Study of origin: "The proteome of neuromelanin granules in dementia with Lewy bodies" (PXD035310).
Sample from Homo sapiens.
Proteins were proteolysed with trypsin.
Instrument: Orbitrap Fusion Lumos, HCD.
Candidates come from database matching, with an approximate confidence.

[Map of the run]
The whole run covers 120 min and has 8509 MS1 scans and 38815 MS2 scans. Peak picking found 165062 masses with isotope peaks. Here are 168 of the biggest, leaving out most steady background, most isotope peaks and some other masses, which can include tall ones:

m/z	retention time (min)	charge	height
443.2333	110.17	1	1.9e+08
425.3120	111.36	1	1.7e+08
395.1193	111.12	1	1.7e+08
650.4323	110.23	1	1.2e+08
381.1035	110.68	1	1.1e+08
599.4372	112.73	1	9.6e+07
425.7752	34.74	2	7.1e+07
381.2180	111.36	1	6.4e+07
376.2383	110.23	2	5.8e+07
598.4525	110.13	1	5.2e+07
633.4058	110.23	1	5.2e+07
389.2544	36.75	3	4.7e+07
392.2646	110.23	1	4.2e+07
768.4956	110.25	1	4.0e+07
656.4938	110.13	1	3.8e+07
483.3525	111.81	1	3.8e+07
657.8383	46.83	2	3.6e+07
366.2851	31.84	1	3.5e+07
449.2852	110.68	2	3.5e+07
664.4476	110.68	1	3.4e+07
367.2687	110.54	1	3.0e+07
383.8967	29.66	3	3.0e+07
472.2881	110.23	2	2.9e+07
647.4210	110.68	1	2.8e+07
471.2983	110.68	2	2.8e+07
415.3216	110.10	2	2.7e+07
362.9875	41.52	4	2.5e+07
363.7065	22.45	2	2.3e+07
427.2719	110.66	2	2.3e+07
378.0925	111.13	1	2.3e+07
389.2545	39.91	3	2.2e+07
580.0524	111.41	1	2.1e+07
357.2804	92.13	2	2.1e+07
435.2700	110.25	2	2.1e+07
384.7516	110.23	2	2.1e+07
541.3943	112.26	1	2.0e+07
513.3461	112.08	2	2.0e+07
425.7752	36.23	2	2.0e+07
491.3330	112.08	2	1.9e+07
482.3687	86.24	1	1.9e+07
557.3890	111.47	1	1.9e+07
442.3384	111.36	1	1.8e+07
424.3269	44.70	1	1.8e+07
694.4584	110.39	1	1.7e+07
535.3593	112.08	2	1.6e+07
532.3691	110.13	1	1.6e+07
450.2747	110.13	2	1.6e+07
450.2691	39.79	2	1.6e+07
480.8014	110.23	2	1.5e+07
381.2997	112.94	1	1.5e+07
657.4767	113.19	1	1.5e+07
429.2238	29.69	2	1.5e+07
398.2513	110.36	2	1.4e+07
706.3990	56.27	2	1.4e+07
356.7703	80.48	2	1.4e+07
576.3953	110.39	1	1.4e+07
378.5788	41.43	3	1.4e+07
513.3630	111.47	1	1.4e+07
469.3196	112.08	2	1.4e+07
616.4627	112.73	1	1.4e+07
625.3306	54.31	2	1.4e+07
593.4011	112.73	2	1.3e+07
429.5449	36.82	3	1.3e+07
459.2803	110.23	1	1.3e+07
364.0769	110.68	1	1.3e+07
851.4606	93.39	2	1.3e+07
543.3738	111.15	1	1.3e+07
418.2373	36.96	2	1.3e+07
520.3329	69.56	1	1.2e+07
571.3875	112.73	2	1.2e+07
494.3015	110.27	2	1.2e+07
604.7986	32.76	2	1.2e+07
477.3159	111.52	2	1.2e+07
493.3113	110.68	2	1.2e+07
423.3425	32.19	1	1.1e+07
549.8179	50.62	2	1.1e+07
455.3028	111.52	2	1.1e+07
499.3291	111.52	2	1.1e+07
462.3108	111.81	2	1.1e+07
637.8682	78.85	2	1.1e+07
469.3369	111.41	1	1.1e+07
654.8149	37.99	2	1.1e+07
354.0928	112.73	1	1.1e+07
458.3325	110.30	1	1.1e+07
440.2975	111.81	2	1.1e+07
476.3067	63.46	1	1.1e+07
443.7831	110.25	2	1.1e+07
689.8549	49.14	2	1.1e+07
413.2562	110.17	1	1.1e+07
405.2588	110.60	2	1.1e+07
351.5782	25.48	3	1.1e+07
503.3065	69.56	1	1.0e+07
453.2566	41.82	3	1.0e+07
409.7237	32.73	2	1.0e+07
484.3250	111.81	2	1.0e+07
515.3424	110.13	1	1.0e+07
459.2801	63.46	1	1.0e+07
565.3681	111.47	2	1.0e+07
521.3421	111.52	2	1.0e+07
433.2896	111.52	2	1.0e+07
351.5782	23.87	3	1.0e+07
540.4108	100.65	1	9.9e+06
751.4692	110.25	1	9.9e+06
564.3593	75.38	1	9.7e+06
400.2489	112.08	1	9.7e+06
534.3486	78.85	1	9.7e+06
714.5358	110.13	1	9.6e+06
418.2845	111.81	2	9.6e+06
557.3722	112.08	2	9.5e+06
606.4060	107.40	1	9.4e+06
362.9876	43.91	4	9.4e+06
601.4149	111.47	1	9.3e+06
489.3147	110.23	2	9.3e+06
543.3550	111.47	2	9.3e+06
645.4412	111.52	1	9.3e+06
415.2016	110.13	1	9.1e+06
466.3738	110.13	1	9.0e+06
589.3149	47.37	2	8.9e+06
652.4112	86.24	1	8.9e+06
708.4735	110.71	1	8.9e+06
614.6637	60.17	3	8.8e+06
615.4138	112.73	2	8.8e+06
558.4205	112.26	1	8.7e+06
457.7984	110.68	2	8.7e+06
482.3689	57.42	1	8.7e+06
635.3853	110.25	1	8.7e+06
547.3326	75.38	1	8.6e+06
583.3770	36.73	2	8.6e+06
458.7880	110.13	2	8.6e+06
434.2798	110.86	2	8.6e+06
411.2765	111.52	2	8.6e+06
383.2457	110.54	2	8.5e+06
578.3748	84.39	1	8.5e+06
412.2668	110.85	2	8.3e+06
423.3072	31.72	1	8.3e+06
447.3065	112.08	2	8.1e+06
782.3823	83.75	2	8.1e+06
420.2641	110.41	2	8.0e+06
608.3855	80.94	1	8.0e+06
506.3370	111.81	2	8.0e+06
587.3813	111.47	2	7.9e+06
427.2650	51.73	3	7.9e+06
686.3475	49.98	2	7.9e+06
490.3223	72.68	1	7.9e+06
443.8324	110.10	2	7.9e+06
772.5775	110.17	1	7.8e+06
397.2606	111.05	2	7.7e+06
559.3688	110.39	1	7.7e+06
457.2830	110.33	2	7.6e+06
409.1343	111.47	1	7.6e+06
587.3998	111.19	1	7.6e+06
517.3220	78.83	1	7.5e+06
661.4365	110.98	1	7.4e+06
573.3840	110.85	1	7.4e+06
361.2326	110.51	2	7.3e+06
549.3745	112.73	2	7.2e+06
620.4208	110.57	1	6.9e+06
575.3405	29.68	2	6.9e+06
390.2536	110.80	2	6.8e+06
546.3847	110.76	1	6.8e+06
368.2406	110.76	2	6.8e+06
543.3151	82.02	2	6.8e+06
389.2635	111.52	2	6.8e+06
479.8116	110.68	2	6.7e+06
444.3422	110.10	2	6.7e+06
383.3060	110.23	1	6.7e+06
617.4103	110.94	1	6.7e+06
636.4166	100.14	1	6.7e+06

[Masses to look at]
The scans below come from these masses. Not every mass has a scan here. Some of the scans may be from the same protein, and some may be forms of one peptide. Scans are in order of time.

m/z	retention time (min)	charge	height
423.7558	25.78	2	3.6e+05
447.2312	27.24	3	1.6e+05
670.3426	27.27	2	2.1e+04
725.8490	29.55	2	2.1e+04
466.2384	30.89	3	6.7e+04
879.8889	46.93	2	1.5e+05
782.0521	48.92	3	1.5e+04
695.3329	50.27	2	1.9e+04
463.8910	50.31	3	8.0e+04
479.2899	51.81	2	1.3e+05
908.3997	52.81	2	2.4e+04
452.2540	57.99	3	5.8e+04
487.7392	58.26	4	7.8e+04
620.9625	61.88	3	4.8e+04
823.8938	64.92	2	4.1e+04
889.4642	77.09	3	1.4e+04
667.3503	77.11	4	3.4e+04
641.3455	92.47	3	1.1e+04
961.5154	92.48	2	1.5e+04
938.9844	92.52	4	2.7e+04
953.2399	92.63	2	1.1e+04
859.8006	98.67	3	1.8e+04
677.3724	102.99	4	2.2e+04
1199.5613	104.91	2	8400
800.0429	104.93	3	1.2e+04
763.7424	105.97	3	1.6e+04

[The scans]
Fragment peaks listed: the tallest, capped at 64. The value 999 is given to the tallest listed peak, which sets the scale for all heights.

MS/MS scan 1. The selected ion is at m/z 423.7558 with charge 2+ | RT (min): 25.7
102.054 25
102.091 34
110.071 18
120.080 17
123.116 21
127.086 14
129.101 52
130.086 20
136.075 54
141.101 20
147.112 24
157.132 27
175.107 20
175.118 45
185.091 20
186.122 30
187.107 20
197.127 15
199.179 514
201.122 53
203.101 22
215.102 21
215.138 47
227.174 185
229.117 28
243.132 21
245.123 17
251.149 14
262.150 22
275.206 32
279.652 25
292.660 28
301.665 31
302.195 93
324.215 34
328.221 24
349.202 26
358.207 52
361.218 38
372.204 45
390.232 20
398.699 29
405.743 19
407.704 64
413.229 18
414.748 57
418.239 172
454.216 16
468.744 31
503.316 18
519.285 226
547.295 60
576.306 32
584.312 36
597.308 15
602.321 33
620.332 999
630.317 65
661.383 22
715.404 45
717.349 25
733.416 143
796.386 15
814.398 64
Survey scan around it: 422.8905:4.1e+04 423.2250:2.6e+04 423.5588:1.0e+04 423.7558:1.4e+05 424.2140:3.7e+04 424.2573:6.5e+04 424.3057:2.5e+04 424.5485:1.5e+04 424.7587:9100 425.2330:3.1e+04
Hits:
1. LLTTGVSR [99%]
From: Coronin-2B (CORO2B, Q9UQ03)
Matched peaks: 175.107 [int. TT-CO] | 175.118 [y1] | 185.091 [int. TT-H2O] | 187.107 [int. VS] | 197.127 [int. LT-H2O] | 199.179 [a2] | 203.101 [int. TT] | 215.138 [int. LT] | 227.174 [b2] | 245.123 [y2-NH3] | 262.150 [y2] | 301.665 [y6-H2O²⁺] | 328.221 [b3] | 358.207 [y7-H2O²⁺] | 361.218 [y3] | 414.748 [parent-H2O²⁺] | 418.239 [y4] | 519.285 [y5] | 602.321 [y6-H2O] | 620.332 [y6] | 715.404 [y7-H2O] | 733.416 [y7]

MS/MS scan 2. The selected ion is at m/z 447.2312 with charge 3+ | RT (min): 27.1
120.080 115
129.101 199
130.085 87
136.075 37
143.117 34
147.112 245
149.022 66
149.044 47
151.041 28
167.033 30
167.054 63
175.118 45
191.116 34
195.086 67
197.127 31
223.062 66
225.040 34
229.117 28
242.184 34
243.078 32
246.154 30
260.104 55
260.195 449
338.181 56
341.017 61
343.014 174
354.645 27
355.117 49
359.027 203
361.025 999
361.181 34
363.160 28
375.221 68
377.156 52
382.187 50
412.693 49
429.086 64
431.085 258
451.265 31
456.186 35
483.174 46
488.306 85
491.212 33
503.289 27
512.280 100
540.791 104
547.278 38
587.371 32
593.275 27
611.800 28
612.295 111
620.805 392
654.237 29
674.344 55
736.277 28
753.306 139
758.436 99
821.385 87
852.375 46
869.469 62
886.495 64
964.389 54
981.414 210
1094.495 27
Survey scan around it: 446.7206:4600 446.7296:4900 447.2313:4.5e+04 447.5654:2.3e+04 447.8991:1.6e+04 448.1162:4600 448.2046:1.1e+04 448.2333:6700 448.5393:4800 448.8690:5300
Hits:
1. VC[+57.0215]GHQGNVLDIK [99%]
From: Coronin-2B (CORO2B, Q9UQ03)
Matched peaks: 129.101 [y1-H2O] | 130.085 [y1-NH3] | 147.112 [y1] | 242.184 [y2-H2O] | 260.104 [b2] | 260.195 [y2] | 355.117 [int. C[+57.0215]GH] | 375.221 [y3] | 377.156 [b7²⁺] | 483.174 [int. C[+57.0215]GHQ] | 488.306 [y4] | 512.280 [y9²⁺] | 540.791 [y10²⁺] | 587.371 [y5] | 611.800 [y11-H2O²⁺] | 612.295 [y11-NH3²⁺] | 620.805 [y11²⁺] | 736.277 [b7-NH3] | 753.306 [b7] | 758.436 [y7] | 852.375 [b8] | 869.469 [y8-NH3] | 886.495 [y8]

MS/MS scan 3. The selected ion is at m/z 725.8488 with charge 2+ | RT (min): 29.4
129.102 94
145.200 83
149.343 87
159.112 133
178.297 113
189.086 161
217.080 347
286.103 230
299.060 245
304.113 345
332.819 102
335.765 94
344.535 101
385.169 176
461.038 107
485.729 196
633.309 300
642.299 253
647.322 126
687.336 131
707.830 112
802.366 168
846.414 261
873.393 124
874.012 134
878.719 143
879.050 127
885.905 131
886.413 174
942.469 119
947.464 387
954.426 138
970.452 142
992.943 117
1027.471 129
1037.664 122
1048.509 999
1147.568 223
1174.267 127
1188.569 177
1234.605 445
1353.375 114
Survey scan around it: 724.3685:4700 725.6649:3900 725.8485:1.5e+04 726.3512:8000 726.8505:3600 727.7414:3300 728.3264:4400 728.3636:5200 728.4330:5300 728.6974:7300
Hits:
1. SESVTTQAELEEK [99%]
From: Magnesium transporter NIPA1 (NIPA1, Q7RTP0)
Matched peaks: 129.102 [y1-H2O] | 189.086 [a2] | 217.080 [b2] | 286.103 [b3-H2O] | 304.113 [b3] | 385.169 [b4-H2O] | 647.322 [y5] | 846.414 [y7] | 947.464 [y8] | 1048.509 [y9] | 1147.568 [y10] | 1234.605 [y11]

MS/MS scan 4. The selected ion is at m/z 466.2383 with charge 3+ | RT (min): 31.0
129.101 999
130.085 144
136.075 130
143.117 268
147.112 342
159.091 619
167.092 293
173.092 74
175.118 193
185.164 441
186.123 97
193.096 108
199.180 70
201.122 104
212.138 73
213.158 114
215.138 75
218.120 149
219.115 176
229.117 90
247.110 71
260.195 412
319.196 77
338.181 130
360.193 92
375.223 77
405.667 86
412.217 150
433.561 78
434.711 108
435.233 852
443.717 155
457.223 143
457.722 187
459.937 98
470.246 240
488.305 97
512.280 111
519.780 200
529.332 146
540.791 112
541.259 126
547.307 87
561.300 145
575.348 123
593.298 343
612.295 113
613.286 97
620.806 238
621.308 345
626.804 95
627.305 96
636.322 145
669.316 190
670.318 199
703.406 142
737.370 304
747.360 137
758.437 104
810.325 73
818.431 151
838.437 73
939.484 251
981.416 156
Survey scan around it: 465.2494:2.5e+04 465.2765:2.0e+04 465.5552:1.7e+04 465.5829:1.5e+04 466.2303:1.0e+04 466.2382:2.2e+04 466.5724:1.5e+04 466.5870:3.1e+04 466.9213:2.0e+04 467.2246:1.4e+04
Relative to scan 2, this peptide measures about 57.02 Da heavier. Recurring here: that scan's y1, y2, y3, y4, y7, y9²⁺, y10²⁺ and y11²⁺. Shifted by that mass, divided by the ion's charge: scan 2's b7 to 810.325, b7²⁺ to 405.667.
Hits:
1. [+57.0215]-VC[+57.0215]GHQGNVLDIK [90%]
From: Coronin-2B (CORO2B, Q9UQ03)
Matched peaks: 129.101 [a1] | 130.085 [y1-NH3] | 147.112 [y1] | 260.195 [y2] | 375.223 [y3] | 405.667 [b7²⁺] | 435.233 [y8-NH3²⁺] | 488.305 [y4] | 512.280 [y9²⁺] | 540.791 [y10²⁺] | 612.295 [y11-NH3²⁺] | 620.806 [y11²⁺] | 621.308 [y11²⁺ iso1] | 758.437 [y7] | 810.325 [b7]

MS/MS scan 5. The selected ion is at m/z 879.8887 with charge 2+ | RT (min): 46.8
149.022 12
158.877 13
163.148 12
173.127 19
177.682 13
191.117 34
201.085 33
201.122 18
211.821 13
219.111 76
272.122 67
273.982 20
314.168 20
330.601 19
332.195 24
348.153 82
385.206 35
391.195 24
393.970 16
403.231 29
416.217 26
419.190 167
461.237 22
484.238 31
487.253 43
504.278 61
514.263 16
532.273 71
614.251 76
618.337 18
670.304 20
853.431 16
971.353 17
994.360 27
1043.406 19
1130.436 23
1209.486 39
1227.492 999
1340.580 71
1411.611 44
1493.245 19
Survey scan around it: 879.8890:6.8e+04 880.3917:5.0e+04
Hits:
1. FAEALPSDEEGESYSK [99%]
From: Proenkephalin-A (PENK, P01210)
Matched peaks: 191.117 [a2] | 201.085 [int. AE] | 219.111 [b2] | 272.122 [int. AEA] | 314.168 [int. EAL] | 348.153 [b3] | 385.206 [int. AEAL] | 391.195 [a4] | 419.190 [b4] | 484.238 [y4] | 504.278 [a5] | 514.263 [b5-H2O] | 532.273 [b5] | 614.251 [y11²⁺] | 670.304 [y6] | 1043.406 [y9] | 1130.436 [y10] | 1209.486 [y11-H2O] | 1227.492 [y11] | 1340.580 [y12] | 1411.611 [y13]

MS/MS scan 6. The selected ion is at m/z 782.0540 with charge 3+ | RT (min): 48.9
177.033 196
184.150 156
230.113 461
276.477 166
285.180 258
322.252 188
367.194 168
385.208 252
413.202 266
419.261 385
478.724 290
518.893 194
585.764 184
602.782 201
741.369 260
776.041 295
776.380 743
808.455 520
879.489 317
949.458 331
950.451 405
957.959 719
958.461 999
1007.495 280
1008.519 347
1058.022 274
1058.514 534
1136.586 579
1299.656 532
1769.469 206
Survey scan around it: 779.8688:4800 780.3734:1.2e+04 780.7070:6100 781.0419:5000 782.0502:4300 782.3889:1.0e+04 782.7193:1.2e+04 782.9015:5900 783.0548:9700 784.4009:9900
Hits:
1. QTTVSNSQQAYQEAFEISK[+57.0215]K [35%]
From: 14-3-3 protein beta/alpha (YWHAB, P31946), if the peptide is right
Matched peaks: 230.113 [b2] | 413.202 [b4-NH3] | 419.261 [y3] | 741.369 [y12-NH3²⁺] | 776.041 [parent-H2O³⁺] | 776.380 [parent-NH3³⁺] | 808.455 [y6] | 879.489 [y7] | 949.458 [y16-NH3²⁺] | 957.959 [y16²⁺] | 958.461 [y16²⁺ iso1] | 1007.495 [y17²⁺] | 1058.022 [y18²⁺] | 1058.514 [y18²⁺ iso1] | 1136.586 [y9] | 1299.656 [y10]

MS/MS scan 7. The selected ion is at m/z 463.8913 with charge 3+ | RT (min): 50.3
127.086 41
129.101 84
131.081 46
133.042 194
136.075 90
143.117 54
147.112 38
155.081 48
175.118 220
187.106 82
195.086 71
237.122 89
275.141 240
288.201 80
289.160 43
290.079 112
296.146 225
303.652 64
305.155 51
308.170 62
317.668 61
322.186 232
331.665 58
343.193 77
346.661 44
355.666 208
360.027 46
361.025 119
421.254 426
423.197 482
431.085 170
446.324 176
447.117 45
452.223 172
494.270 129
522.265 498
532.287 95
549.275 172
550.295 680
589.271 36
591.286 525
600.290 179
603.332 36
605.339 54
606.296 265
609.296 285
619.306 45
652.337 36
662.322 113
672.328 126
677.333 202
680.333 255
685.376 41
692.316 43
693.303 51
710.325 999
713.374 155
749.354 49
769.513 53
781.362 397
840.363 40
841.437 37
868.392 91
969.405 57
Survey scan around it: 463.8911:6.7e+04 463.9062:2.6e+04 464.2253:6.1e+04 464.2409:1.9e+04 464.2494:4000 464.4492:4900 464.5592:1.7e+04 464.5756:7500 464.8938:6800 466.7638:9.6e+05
Hits:
1. HGLDVSAC[+57.0215]EVFR [99%]
From: Coronin-2B (CORO2B, Q9UQ03)
Matched peaks: 133.042 [imm. C(cam)] | 175.118 [y1] | 187.106 [int. VS] | 195.086 [b2] | 290.079 [int. C[+57.0215]E] | 296.146 [b6-H2O²⁺] | 305.155 [b6²⁺] | 308.170 [b3] | 322.186 [y2] | 331.665 [b7-H2O²⁺] | 346.661 [y5-H2O²⁺] | 355.666 [y5²⁺] | 421.254 [y3] | 423.197 [b4] | 494.270 [a5] | 522.265 [b5] | 532.287 [y4-H2O] | 550.295 [y4] | 591.286 [b6-H2O] | 609.296 [b6] | 652.337 [a7] | 662.322 [b7-H2O] | 680.333 [b7] | 692.316 [y5-H2O] | 693.303 [y5-NH3] | 710.325 [y5] | 781.362 [y6] | 840.363 [b8] | 868.392 [y7] | 969.405 [b9]
Likely interfering peptide: AFHPFIAGPYNR/3 at m/z 463.91, with 289.160 [y2] | 452.223 [y3] | 549.275 [y4] | 600.290 [b5] | 606.296 [y5] | 677.333 [y6] | 713.374 [b6] | 841.437 [b8]

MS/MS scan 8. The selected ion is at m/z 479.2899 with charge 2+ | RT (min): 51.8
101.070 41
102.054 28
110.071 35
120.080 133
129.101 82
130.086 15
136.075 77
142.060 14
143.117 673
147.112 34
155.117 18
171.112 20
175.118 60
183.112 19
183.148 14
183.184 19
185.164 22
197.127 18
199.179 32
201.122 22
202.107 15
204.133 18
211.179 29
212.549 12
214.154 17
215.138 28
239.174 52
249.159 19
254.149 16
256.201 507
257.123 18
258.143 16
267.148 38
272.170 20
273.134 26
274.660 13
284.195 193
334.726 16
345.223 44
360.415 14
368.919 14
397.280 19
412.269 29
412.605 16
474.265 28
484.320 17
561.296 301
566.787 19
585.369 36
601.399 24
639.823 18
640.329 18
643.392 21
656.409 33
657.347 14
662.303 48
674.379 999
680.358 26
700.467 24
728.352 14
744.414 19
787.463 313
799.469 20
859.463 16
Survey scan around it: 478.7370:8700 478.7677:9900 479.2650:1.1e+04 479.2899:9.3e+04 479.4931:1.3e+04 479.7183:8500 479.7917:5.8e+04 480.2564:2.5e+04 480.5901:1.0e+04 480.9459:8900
Hits:
1. [+57.0215]-ILLSEAVR [85%]
From: Atlastin-1 (ATL1, Q8WXF7)
Matched peaks: 102.054 [imm. E] | 143.117 [a1] | 171.112 [b1] | 175.118 [y1] | 183.112 [int. LS-H2O] | 201.122 [int. LS] | 256.201 [a2] | 284.195 [b2] | 345.223 [y3] | 397.280 [b3] | 474.265 [y4] | 561.296 [y5] | 657.347 [y6-NH3] | 674.379 [y6] | 787.463 [y7]

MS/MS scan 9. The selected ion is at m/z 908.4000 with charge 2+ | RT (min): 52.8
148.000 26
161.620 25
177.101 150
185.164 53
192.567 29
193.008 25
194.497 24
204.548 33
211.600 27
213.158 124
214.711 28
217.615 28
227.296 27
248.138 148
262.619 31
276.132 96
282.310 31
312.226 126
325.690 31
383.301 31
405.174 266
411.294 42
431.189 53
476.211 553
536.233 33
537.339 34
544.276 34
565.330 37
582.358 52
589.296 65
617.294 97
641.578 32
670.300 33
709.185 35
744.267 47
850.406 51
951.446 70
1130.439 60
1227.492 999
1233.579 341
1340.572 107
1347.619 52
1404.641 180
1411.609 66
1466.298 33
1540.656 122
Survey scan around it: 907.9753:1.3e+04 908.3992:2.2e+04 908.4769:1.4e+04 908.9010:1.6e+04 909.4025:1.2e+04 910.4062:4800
Hits:
1. [+57.0215]-FAEALPSDEEGESYSK [40%]
From: Proenkephalin-A (PENK, P01210), if the peptide is right
Matched peaks: 177.101 [a1] | 248.138 [a2] | 276.132 [b2] | 405.174 [b3] | 476.211 [b4] | 589.296 [b5] | 670.300 [y6] | 1130.439 [y10] | 1227.492 [y11] | 1340.572 [y12] | 1411.609 [y13] | 1540.656 [y14]

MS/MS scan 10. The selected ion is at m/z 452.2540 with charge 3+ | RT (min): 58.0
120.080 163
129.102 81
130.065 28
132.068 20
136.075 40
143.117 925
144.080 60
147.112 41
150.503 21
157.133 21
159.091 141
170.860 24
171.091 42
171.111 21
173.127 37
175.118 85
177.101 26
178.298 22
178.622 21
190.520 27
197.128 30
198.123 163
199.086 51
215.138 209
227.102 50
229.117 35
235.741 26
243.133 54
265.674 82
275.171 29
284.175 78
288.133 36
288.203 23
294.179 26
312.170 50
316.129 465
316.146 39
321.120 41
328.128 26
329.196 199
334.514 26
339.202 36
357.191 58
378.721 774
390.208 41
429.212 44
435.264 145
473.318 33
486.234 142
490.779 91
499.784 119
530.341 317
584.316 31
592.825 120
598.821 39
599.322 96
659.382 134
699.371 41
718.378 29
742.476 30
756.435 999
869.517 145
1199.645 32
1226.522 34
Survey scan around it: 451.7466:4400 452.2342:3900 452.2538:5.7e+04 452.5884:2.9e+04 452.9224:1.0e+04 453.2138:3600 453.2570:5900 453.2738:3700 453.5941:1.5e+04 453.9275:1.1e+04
Hits:
1. [+57.0215]-IWEIPEGGLKR [85%]
From: Coronin-2B (CORO2B, Q9UQ03)
Matched peaks: 143.117 [a1] | 159.091 [imm. W] | 171.111 [b1] | 175.118 [y1] | 215.138 [int. EI-CO] | 227.102 [int. PE] | 243.133 [int. EI] | 265.674 [y5²⁺] | 288.133 [int. WE-CO] | 316.129 [int. WE] | 329.196 [a2] | 357.191 [b2] | 378.721 [y7²⁺] | 429.212 [int. WEI] | 435.264 [y8²⁺] | 473.318 [y4] | 486.234 [b3] | 490.779 [y9-H2O²⁺] | 499.784 [y9²⁺] | 530.341 [y5] | 584.316 [y10-NH3²⁺] | 592.825 [y10²⁺] | 599.322 [b4] | 659.382 [y6] | 756.435 [y7] | 869.517 [y8]

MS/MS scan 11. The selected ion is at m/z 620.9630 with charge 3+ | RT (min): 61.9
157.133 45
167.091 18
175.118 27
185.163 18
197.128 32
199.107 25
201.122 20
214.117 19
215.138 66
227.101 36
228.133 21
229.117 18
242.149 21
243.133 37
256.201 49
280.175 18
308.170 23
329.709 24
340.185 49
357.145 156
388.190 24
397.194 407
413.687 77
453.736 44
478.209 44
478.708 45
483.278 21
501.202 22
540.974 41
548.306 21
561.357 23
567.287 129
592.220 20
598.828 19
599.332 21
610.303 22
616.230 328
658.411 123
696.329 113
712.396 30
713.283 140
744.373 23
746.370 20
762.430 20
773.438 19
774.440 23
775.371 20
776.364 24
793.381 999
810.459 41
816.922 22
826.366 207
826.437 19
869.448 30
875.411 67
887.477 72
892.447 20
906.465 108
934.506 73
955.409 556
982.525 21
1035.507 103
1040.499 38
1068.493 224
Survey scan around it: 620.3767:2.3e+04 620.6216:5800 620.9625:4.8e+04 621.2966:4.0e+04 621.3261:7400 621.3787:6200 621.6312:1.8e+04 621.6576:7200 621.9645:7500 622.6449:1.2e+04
Hits:
1. RGGDDDPLELPEGTSFR [99%]
From: Purine-rich element-binding protein gamma (PURG, Q9UJV8)
Matched peaks: 175.118 [y1] | 199.107 [int. PE-CO] | 215.138 [int. LE-CO] | 227.101 [int. PE] | 243.133 [int. LE] | 340.185 [int. PLE] | 357.145 [b7²⁺] | 388.190 [y7-H2O²⁺] | 397.194 [y7²⁺] | 413.687 [b8²⁺] | 453.736 [y8²⁺] | 478.209 [b9²⁺] | 478.708 [b9²⁺ iso1] | 501.202 [b5] | 567.287 [y5] | 616.230 [b6] | 696.329 [y6] | 713.283 [b7] | 775.371 [y7-H2O] | 793.381 [y7] | 826.366 [b8] | 906.465 [y8] | 955.409 [b9] | 1035.507 [y9] | 1040.499 [a10] | 1068.493 [b10]

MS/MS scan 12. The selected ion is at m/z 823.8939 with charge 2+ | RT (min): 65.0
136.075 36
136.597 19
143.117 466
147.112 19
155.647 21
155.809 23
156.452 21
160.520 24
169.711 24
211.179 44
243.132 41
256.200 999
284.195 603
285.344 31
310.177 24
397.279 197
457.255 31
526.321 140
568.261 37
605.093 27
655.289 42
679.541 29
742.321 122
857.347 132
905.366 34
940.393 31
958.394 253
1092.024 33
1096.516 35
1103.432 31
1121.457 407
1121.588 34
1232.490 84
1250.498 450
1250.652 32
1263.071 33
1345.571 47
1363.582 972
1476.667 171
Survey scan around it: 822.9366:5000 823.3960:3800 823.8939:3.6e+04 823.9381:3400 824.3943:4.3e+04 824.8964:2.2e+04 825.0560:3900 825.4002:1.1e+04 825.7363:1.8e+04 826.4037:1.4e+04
Hits:
1. [+57.0215]-LLLEYTDSSYEEK [75%]
From: Glutathione S-transferase Mu 2 (GSTM2, P28161) (or a close relative), if the peptide is right
Matched peaks: 136.075 [imm. Y] | 143.117 [a1] | 147.112 [y1] | 243.132 [int. LE] | 256.200 [a2] | 284.195 [b2] | 397.279 [b3] | 526.321 [b4] | 568.261 [y4] | 655.289 [y5] | 742.321 [y6] | 857.347 [y7] | 940.393 [y8-H2O] | 958.394 [y8] | 1121.457 [y9] | 1232.490 [y10-H2O] | 1250.498 [y10] | 1345.571 [y11-H2O] | 1363.582 [y11] | 1476.667 [y12]

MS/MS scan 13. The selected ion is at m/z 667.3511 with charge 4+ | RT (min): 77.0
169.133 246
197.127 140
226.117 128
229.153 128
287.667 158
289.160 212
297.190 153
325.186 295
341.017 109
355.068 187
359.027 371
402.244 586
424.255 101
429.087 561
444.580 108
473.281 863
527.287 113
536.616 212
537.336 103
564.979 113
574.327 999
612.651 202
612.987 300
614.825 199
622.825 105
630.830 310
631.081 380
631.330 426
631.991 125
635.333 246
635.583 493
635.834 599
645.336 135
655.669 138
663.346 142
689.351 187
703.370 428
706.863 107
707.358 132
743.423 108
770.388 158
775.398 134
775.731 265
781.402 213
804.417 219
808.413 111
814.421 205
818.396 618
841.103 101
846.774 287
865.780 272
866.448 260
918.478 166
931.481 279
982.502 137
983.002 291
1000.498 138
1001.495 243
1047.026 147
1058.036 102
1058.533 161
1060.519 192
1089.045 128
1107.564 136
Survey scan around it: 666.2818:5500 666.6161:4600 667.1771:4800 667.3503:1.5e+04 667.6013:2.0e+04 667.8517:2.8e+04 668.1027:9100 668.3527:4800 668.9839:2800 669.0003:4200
Hits:
1. AGPVQVLIVKDDHSFELDETALNR [99%]
From: Atlastin-1 (ATL1, Q8WXF7)
Matched peaks: 169.133 [int. PV-CO] | 197.127 [int. PV] | 226.117 [b3] | 287.667 [y5²⁺] | 289.160 [y2] | 297.190 [a4] | 325.186 [b4] | 402.244 [y3] | 424.255 [int. PVQV] | 473.281 [y4] | 537.336 [int. PVQVL] | 574.327 [y5] | 635.333 [y22⁴⁺] | 635.583 [y22⁴⁺ iso1] | 635.834 [y22⁴⁺ iso2] | 703.370 [y6] | 781.402 [y20³⁺] | 814.421 [y21³⁺] | 818.396 [y7] | 846.774 [y22³⁺] | 865.780 [y23³⁺] | 931.481 [y8] | 982.502 [b18²⁺] | 983.002 [b18²⁺ iso1] | 1001.495 [y17²⁺] | 1047.026 [b19²⁺] | 1058.036 [y18²⁺] | 1058.533 [y18²⁺ iso1] | 1060.519 [y9] | 1089.045 [b20-NH3²⁺] | 1107.564 [y19²⁺]

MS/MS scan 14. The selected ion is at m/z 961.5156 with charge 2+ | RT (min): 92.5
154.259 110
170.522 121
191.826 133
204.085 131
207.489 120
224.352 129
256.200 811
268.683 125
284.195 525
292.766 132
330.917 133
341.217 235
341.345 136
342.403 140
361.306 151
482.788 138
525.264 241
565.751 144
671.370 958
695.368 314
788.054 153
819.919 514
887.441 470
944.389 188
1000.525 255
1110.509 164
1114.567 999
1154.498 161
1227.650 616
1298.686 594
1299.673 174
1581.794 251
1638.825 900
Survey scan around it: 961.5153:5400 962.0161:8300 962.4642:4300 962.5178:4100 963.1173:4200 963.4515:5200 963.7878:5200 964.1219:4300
Hits: unassigned

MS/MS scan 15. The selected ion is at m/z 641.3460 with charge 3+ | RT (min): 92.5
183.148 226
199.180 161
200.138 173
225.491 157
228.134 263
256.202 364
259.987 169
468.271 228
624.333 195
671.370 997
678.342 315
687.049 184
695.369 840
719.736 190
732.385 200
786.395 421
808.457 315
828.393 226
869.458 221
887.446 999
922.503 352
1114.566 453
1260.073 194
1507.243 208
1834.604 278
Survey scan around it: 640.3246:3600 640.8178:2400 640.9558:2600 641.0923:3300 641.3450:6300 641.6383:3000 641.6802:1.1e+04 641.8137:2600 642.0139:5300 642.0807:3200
Hits:
1. [+57.0215]-LLGPDAAINLTDPDGALAK [20%]
2. LLGPD[+57.0215]AAINLTDPDGALAK [10%]
Same sequence; the site is what is uncertain.
From: Dynactin subunit 2 (DCTN2, Q13561), if the peptide is right
Matched peaks, taking the likeliest candidate: 200.138 [y2-H2O] | 228.134 [int. IN] | 256.202 [a2] | 624.333 [b6] | 671.370 [y7] | 695.369 [b7] | 786.395 [y8] | 808.457 [b8] | 887.446 [y9] | 922.503 [b9] | 1114.566 [y11]

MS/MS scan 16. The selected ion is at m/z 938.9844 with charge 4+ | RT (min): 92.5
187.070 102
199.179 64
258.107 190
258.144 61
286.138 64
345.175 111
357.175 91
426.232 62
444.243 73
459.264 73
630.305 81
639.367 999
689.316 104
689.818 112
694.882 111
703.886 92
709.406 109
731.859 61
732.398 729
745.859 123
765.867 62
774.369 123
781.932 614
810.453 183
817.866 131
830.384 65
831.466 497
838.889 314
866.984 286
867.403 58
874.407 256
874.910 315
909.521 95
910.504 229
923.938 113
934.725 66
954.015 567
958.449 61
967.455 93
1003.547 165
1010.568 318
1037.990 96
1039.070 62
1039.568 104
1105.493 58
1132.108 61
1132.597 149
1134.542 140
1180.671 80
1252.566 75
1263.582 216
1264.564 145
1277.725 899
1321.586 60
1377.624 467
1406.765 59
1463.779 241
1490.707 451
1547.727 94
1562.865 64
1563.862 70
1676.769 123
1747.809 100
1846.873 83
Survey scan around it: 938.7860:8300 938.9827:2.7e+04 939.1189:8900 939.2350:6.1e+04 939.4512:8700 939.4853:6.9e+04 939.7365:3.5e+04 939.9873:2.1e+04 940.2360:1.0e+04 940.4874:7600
Hits:
1. ILTVEDHYYEGGIGEAVSSAVVGEPGITVTHLAVNR [99%]
From: Transketolase (TKT, P29401)
Matched peaks: 187.070 [int. EG] | 199.179 [a2] | 258.107 [int. GEA] | 258.144 [int. AVS] | 286.138 [int. VGE] | 345.175 [int. AVSS] | 357.175 [int. EGGI] | 459.264 [y4] | 639.367 [y12²⁺] | 689.316 [b12²⁺] | 689.818 [b12²⁺ iso1] | 694.882 [y13-H2O²⁺] | 703.886 [y13²⁺] | 709.406 [y6] | 732.398 [y14²⁺] | 745.859 [b13²⁺] | 774.369 [b14²⁺] | 781.932 [y15²⁺] | 810.453 [y7] | 831.466 [y16²⁺] | 838.889 [b15²⁺] | 866.984 [y17²⁺] | 874.407 [b16²⁺] | 874.910 [b16²⁺ iso1] | 909.521 [y8] | 910.504 [y18²⁺] | 923.938 [b17²⁺] | 934.725 [parent-NH3⁴⁺] | 954.015 [y19²⁺] | 958.449 [b18-H2O²⁺] | 967.455 [b18²⁺] | 1003.547 [y20²⁺] | 1010.568 [y9] | 1039.070 [y21²⁺] | 1039.568 [y21²⁺ iso1] | 1132.108 [y23²⁺] | 1134.542 [b9] | 1180.671 [y11] | 1263.582 [b10] | 1277.725 [y12] | 1377.624 [b12] | 1406.765 [y13] | 1463.779 [y14] | 1490.707 [b13] | 1547.727 [b14] | 1562.865 [y15] | 1563.862 [y15 iso1] | 1676.769 [b15] | 1747.809 [b16] | 1846.873 [b17]

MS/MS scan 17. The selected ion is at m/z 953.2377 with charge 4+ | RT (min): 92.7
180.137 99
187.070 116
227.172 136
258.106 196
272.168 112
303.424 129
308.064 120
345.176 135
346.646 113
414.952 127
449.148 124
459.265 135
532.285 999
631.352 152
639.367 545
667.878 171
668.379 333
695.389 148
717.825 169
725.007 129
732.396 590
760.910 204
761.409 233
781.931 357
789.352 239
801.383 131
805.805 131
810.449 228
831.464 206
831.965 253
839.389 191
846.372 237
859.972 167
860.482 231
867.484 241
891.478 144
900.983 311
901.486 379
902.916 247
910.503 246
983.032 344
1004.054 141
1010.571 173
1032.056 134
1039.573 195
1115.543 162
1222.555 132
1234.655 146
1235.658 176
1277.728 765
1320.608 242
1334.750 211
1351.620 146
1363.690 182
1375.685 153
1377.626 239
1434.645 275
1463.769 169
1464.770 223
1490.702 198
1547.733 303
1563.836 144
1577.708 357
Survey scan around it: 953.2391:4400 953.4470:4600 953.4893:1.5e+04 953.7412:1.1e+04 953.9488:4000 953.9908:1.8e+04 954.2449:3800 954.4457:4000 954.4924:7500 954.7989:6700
Hits:
1. ILTVEDH[+57.0215]YYEGGIGEAVSSAVVGEPGITVTHLAVNR [20%]
2. ILTVED[+57.0215]HYYEGGIGEAVSSAVVGEPGITVTHLAVNR [5%]
3. ILTVEDHYYE[+57.0215]GGIGEAVSSAVVGEPGITVTHLAVNR [5%]
4. ILTVE[+57.0215]DHYYEGGIGEAVSSAVVGEPGITVTHLAVNR [5%]
Same sequence; the site is what is uncertain.
From: Transketolase (TKT, P29401), if the peptide is right
Matched peaks, taking the likeliest candidate: 187.070 [int. EG] | 227.172 [b2] | 258.106 [int. GEA] | 345.176 [int. AVSS] | 459.265 [y4] | 639.367 [y12²⁺] | 717.825 [b12²⁺] | 732.396 [y14²⁺] | 781.931 [y15²⁺] | 810.449 [y7] | 831.464 [y16²⁺] | 831.965 [y16²⁺ iso1] | 901.486 [y18-H2O²⁺] | 902.916 [b16²⁺] | 910.503 [y18²⁺] | 1010.571 [y9] | 1115.543 [b21-H2O²⁺] | 1277.728 [y12] | 1320.608 [b10] | 1377.626 [b11] | 1434.645 [b12] | 1547.733 [b13]

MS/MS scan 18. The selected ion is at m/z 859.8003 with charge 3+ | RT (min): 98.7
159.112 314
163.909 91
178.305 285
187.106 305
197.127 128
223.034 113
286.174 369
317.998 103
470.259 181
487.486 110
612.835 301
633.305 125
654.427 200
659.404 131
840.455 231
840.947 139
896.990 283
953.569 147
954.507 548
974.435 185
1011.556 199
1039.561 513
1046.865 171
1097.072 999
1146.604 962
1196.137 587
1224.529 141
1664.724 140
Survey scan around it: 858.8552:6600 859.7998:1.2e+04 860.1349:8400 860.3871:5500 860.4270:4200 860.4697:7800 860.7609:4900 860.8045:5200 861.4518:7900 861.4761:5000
Hits:
1. SVVVN[+0.9840]GIDLLENVPPRTENELLR [90%]
From: Coronin-2B (CORO2B, Q9UQ03)
Matched peaks: 159.112 [a2] | 187.106 [b2] | 197.127 [int. VP] | 286.174 [b3] | 470.259 [int. LLEN] | 612.835 [y10²⁺] | 840.455 [y14²⁺] | 896.990 [y15²⁺] | 954.507 [y16²⁺] | 1011.556 [b10] | 1039.561 [y18²⁺] | 1097.072 [y19²⁺] | 1146.604 [y20²⁺] | 1196.137 [y21²⁺]

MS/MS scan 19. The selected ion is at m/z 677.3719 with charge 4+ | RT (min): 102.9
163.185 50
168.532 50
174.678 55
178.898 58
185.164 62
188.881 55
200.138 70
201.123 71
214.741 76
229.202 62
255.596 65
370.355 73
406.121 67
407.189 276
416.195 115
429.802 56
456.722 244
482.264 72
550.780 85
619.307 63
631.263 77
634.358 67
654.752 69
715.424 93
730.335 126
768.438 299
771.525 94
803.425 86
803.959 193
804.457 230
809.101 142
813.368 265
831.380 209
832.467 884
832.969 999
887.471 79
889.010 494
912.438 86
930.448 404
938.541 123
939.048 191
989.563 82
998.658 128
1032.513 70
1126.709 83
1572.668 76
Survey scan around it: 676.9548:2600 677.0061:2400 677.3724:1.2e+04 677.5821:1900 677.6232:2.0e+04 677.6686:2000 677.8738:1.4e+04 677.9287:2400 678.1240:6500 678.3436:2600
Hits:
1. [+57.0215]-SKDDQVTVIGAGVTLHEALAAAELLK [15%]
2. SK[+57.0215]DDQVTVIGAGVTLHEALAAAELLK [5%]
3. SKD[+57.0215]DQVTVIGAGVTLHEALAAAELLK [5%]
4. SKDD[+57.0215]QVTVIGAGVTLHEALAAAELLK [5%]
Same sequence; the site is what is uncertain.
From: Transketolase (TKT, P29401), if the peptide is right
Matched peaks, taking the likeliest candidate: 201.123 [int. VT] | 407.189 [b7-H2O²⁺] | 416.195 [b7²⁺] | 456.722 [b8-H2O²⁺] | 550.780 [b10²⁺] | 631.263 [b5] | 715.424 [y7] | 730.335 [b6] | 768.438 [y15²⁺] | 803.959 [y16²⁺] | 804.457 [y16²⁺ iso1] | 813.368 [b7-H2O] | 831.380 [b7] | 832.467 [y17²⁺] | 832.969 [y17²⁺ iso1] | 889.010 [y18²⁺] | 912.438 [b8-H2O] | 930.448 [b8] | 938.541 [y19²⁺] | 939.048 [y19²⁺ iso1]

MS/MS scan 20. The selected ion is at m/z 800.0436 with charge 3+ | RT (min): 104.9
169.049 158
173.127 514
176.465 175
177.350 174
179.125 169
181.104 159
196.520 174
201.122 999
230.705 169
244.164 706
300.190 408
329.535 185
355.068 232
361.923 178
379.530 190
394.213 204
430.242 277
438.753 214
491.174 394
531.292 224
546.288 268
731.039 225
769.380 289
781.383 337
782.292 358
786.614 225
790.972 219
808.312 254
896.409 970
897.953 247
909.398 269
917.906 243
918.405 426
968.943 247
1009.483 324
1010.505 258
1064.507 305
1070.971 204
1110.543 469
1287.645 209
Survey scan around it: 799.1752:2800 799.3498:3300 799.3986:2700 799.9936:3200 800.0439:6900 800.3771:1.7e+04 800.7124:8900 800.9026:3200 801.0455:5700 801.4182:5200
Hits:
1. SLVYTPDYDSFTLDSYTWPK [99%]
From: NADP-dependent malic enzyme, mitochondrial (ME3, Q16798)
Matched peaks: 173.127 [a2] | 201.122 [b2] | 244.164 [y2] | 300.190 [b3] | 430.242 [y3] | 491.174 [int. PDYD] | 531.292 [y4] | 546.288 [b5-H2O] | 781.383 [y6] | 896.409 [y7] | 909.398 [y15-NH3²⁺] | 917.906 [y15²⁺] | 918.405 [y15²⁺ iso1] | 1110.543 [y9]

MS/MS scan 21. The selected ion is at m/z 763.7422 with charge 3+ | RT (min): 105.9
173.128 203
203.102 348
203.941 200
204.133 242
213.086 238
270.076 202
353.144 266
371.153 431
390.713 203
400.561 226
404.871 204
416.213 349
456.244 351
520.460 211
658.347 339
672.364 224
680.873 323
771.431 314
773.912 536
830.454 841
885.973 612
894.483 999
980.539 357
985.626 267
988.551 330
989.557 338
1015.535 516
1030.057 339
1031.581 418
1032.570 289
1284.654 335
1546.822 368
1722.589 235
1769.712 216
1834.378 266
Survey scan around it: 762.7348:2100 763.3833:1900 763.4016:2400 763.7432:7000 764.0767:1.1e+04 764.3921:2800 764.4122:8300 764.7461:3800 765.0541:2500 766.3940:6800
Hits:
1. ETTGIQIWSEIFLINKPDGK [99%]
From: Atlastin-1 (ATL1, Q8WXF7)
Matched peaks: 203.102 [a2] | 204.133 [y2] | 213.086 [b2-H2O] | 371.153 [b4-H2O] | 416.213 [y4] | 658.347 [y6] | 672.364 [y12-NH3²⁺] | 680.873 [y12²⁺] | 771.431 [y7] | 773.912 [y13²⁺] | 830.454 [y14²⁺] | 885.973 [y15-NH3²⁺] | 894.483 [y15²⁺] | 1030.057 [y18²⁺] | 1031.581 [y9] | 1546.822 [y13]

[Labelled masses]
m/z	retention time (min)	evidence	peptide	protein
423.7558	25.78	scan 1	LLTTGVSR	CORO2B
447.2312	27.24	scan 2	VC[+57.0215]GHQGNVLDIK	CORO2B
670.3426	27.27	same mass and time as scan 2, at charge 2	VC[+57.0215]GHQGNVLDIK	CORO2B
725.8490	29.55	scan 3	SESVTTQAELEEK	NIPA1
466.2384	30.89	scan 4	[+57.0215]-VC[+57.0215]GHQGNVLDIK	CORO2B
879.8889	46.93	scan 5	FAEALPSDEEGESYSK	PENK
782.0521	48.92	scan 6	QTTVSNSQQAYQEAFEISK[+57.0215]K (only a guess)	YWHAB, if the peptide is right
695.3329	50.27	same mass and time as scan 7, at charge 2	HGLDVSAC[+57.0215]EVFR	CORO2B
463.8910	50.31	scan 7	HGLDVSAC[+57.0215]EVFR	CORO2B
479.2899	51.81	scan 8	[+57.0215]-ILLSEAVR	ATL1
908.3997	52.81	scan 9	[+57.0215]-FAEALPSDEEGESYSK (only a guess)	PENK, if the peptide is right
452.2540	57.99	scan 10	[+57.0215]-IWEIPEGGLKR	CORO2B
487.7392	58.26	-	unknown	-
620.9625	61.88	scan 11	RGGDDDPLELPEGTSFR	PURG
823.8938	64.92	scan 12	[+57.0215]-LLLEYTDSSYEEK (uncertain)	GSTM2 (or a close relative), if the peptide is right
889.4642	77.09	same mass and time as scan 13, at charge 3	AGPVQVLIVKDDHSFELDETALNR	ATL1
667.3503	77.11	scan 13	AGPVQVLIVKDDHSFELDETALNR	ATL1
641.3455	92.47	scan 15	[+57.0215]-LLGPDAAINLTDPDGALAK (only a guess)	DCTN2, if the peptide is right
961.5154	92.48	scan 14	unknown	-
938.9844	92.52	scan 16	ILTVEDHYYEGGIGEAVSSAVVGEPGITVTHLAVNR	TKT
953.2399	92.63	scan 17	ILTVEDH[+57.0215]YYEGGIGEAVSSAVVGEPGITVTHLAVNR (only a guess)	TKT, if the peptide is right
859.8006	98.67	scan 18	SVVVN[+0.9840]GIDLLENVPPRTENELLR	CORO2B
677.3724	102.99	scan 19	[+57.0215]-SKDDQVTVIGAGVTLHEALAAAELLK (only a guess)	TKT, if the peptide is right
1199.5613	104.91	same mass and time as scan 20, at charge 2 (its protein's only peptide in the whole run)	SLVYTPDYDSFTLDSYTWPK	ME3 (rests on one peptide)
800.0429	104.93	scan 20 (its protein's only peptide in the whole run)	SLVYTPDYDSFTLDSYTWPK	ME3 (rests on one peptide)
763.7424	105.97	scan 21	ETTGIQIWSEIFLINKPDGK	ATL1

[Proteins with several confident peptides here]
- Scans 1, 2, 4, 7, 10 and 18: 5 peptides of Coronin-2B (CORO2B, Q9UQ03). These scans cover residues 83-94, 114-124, 237-244, 328-339 and 418-440 of its 480 residues.
- Scans 8, 13 and 21: 3 peptides of Atlastin-1 (ATL1, Q8WXF7). These scans cover residues 32-63 and 119-138 of its 558 residues.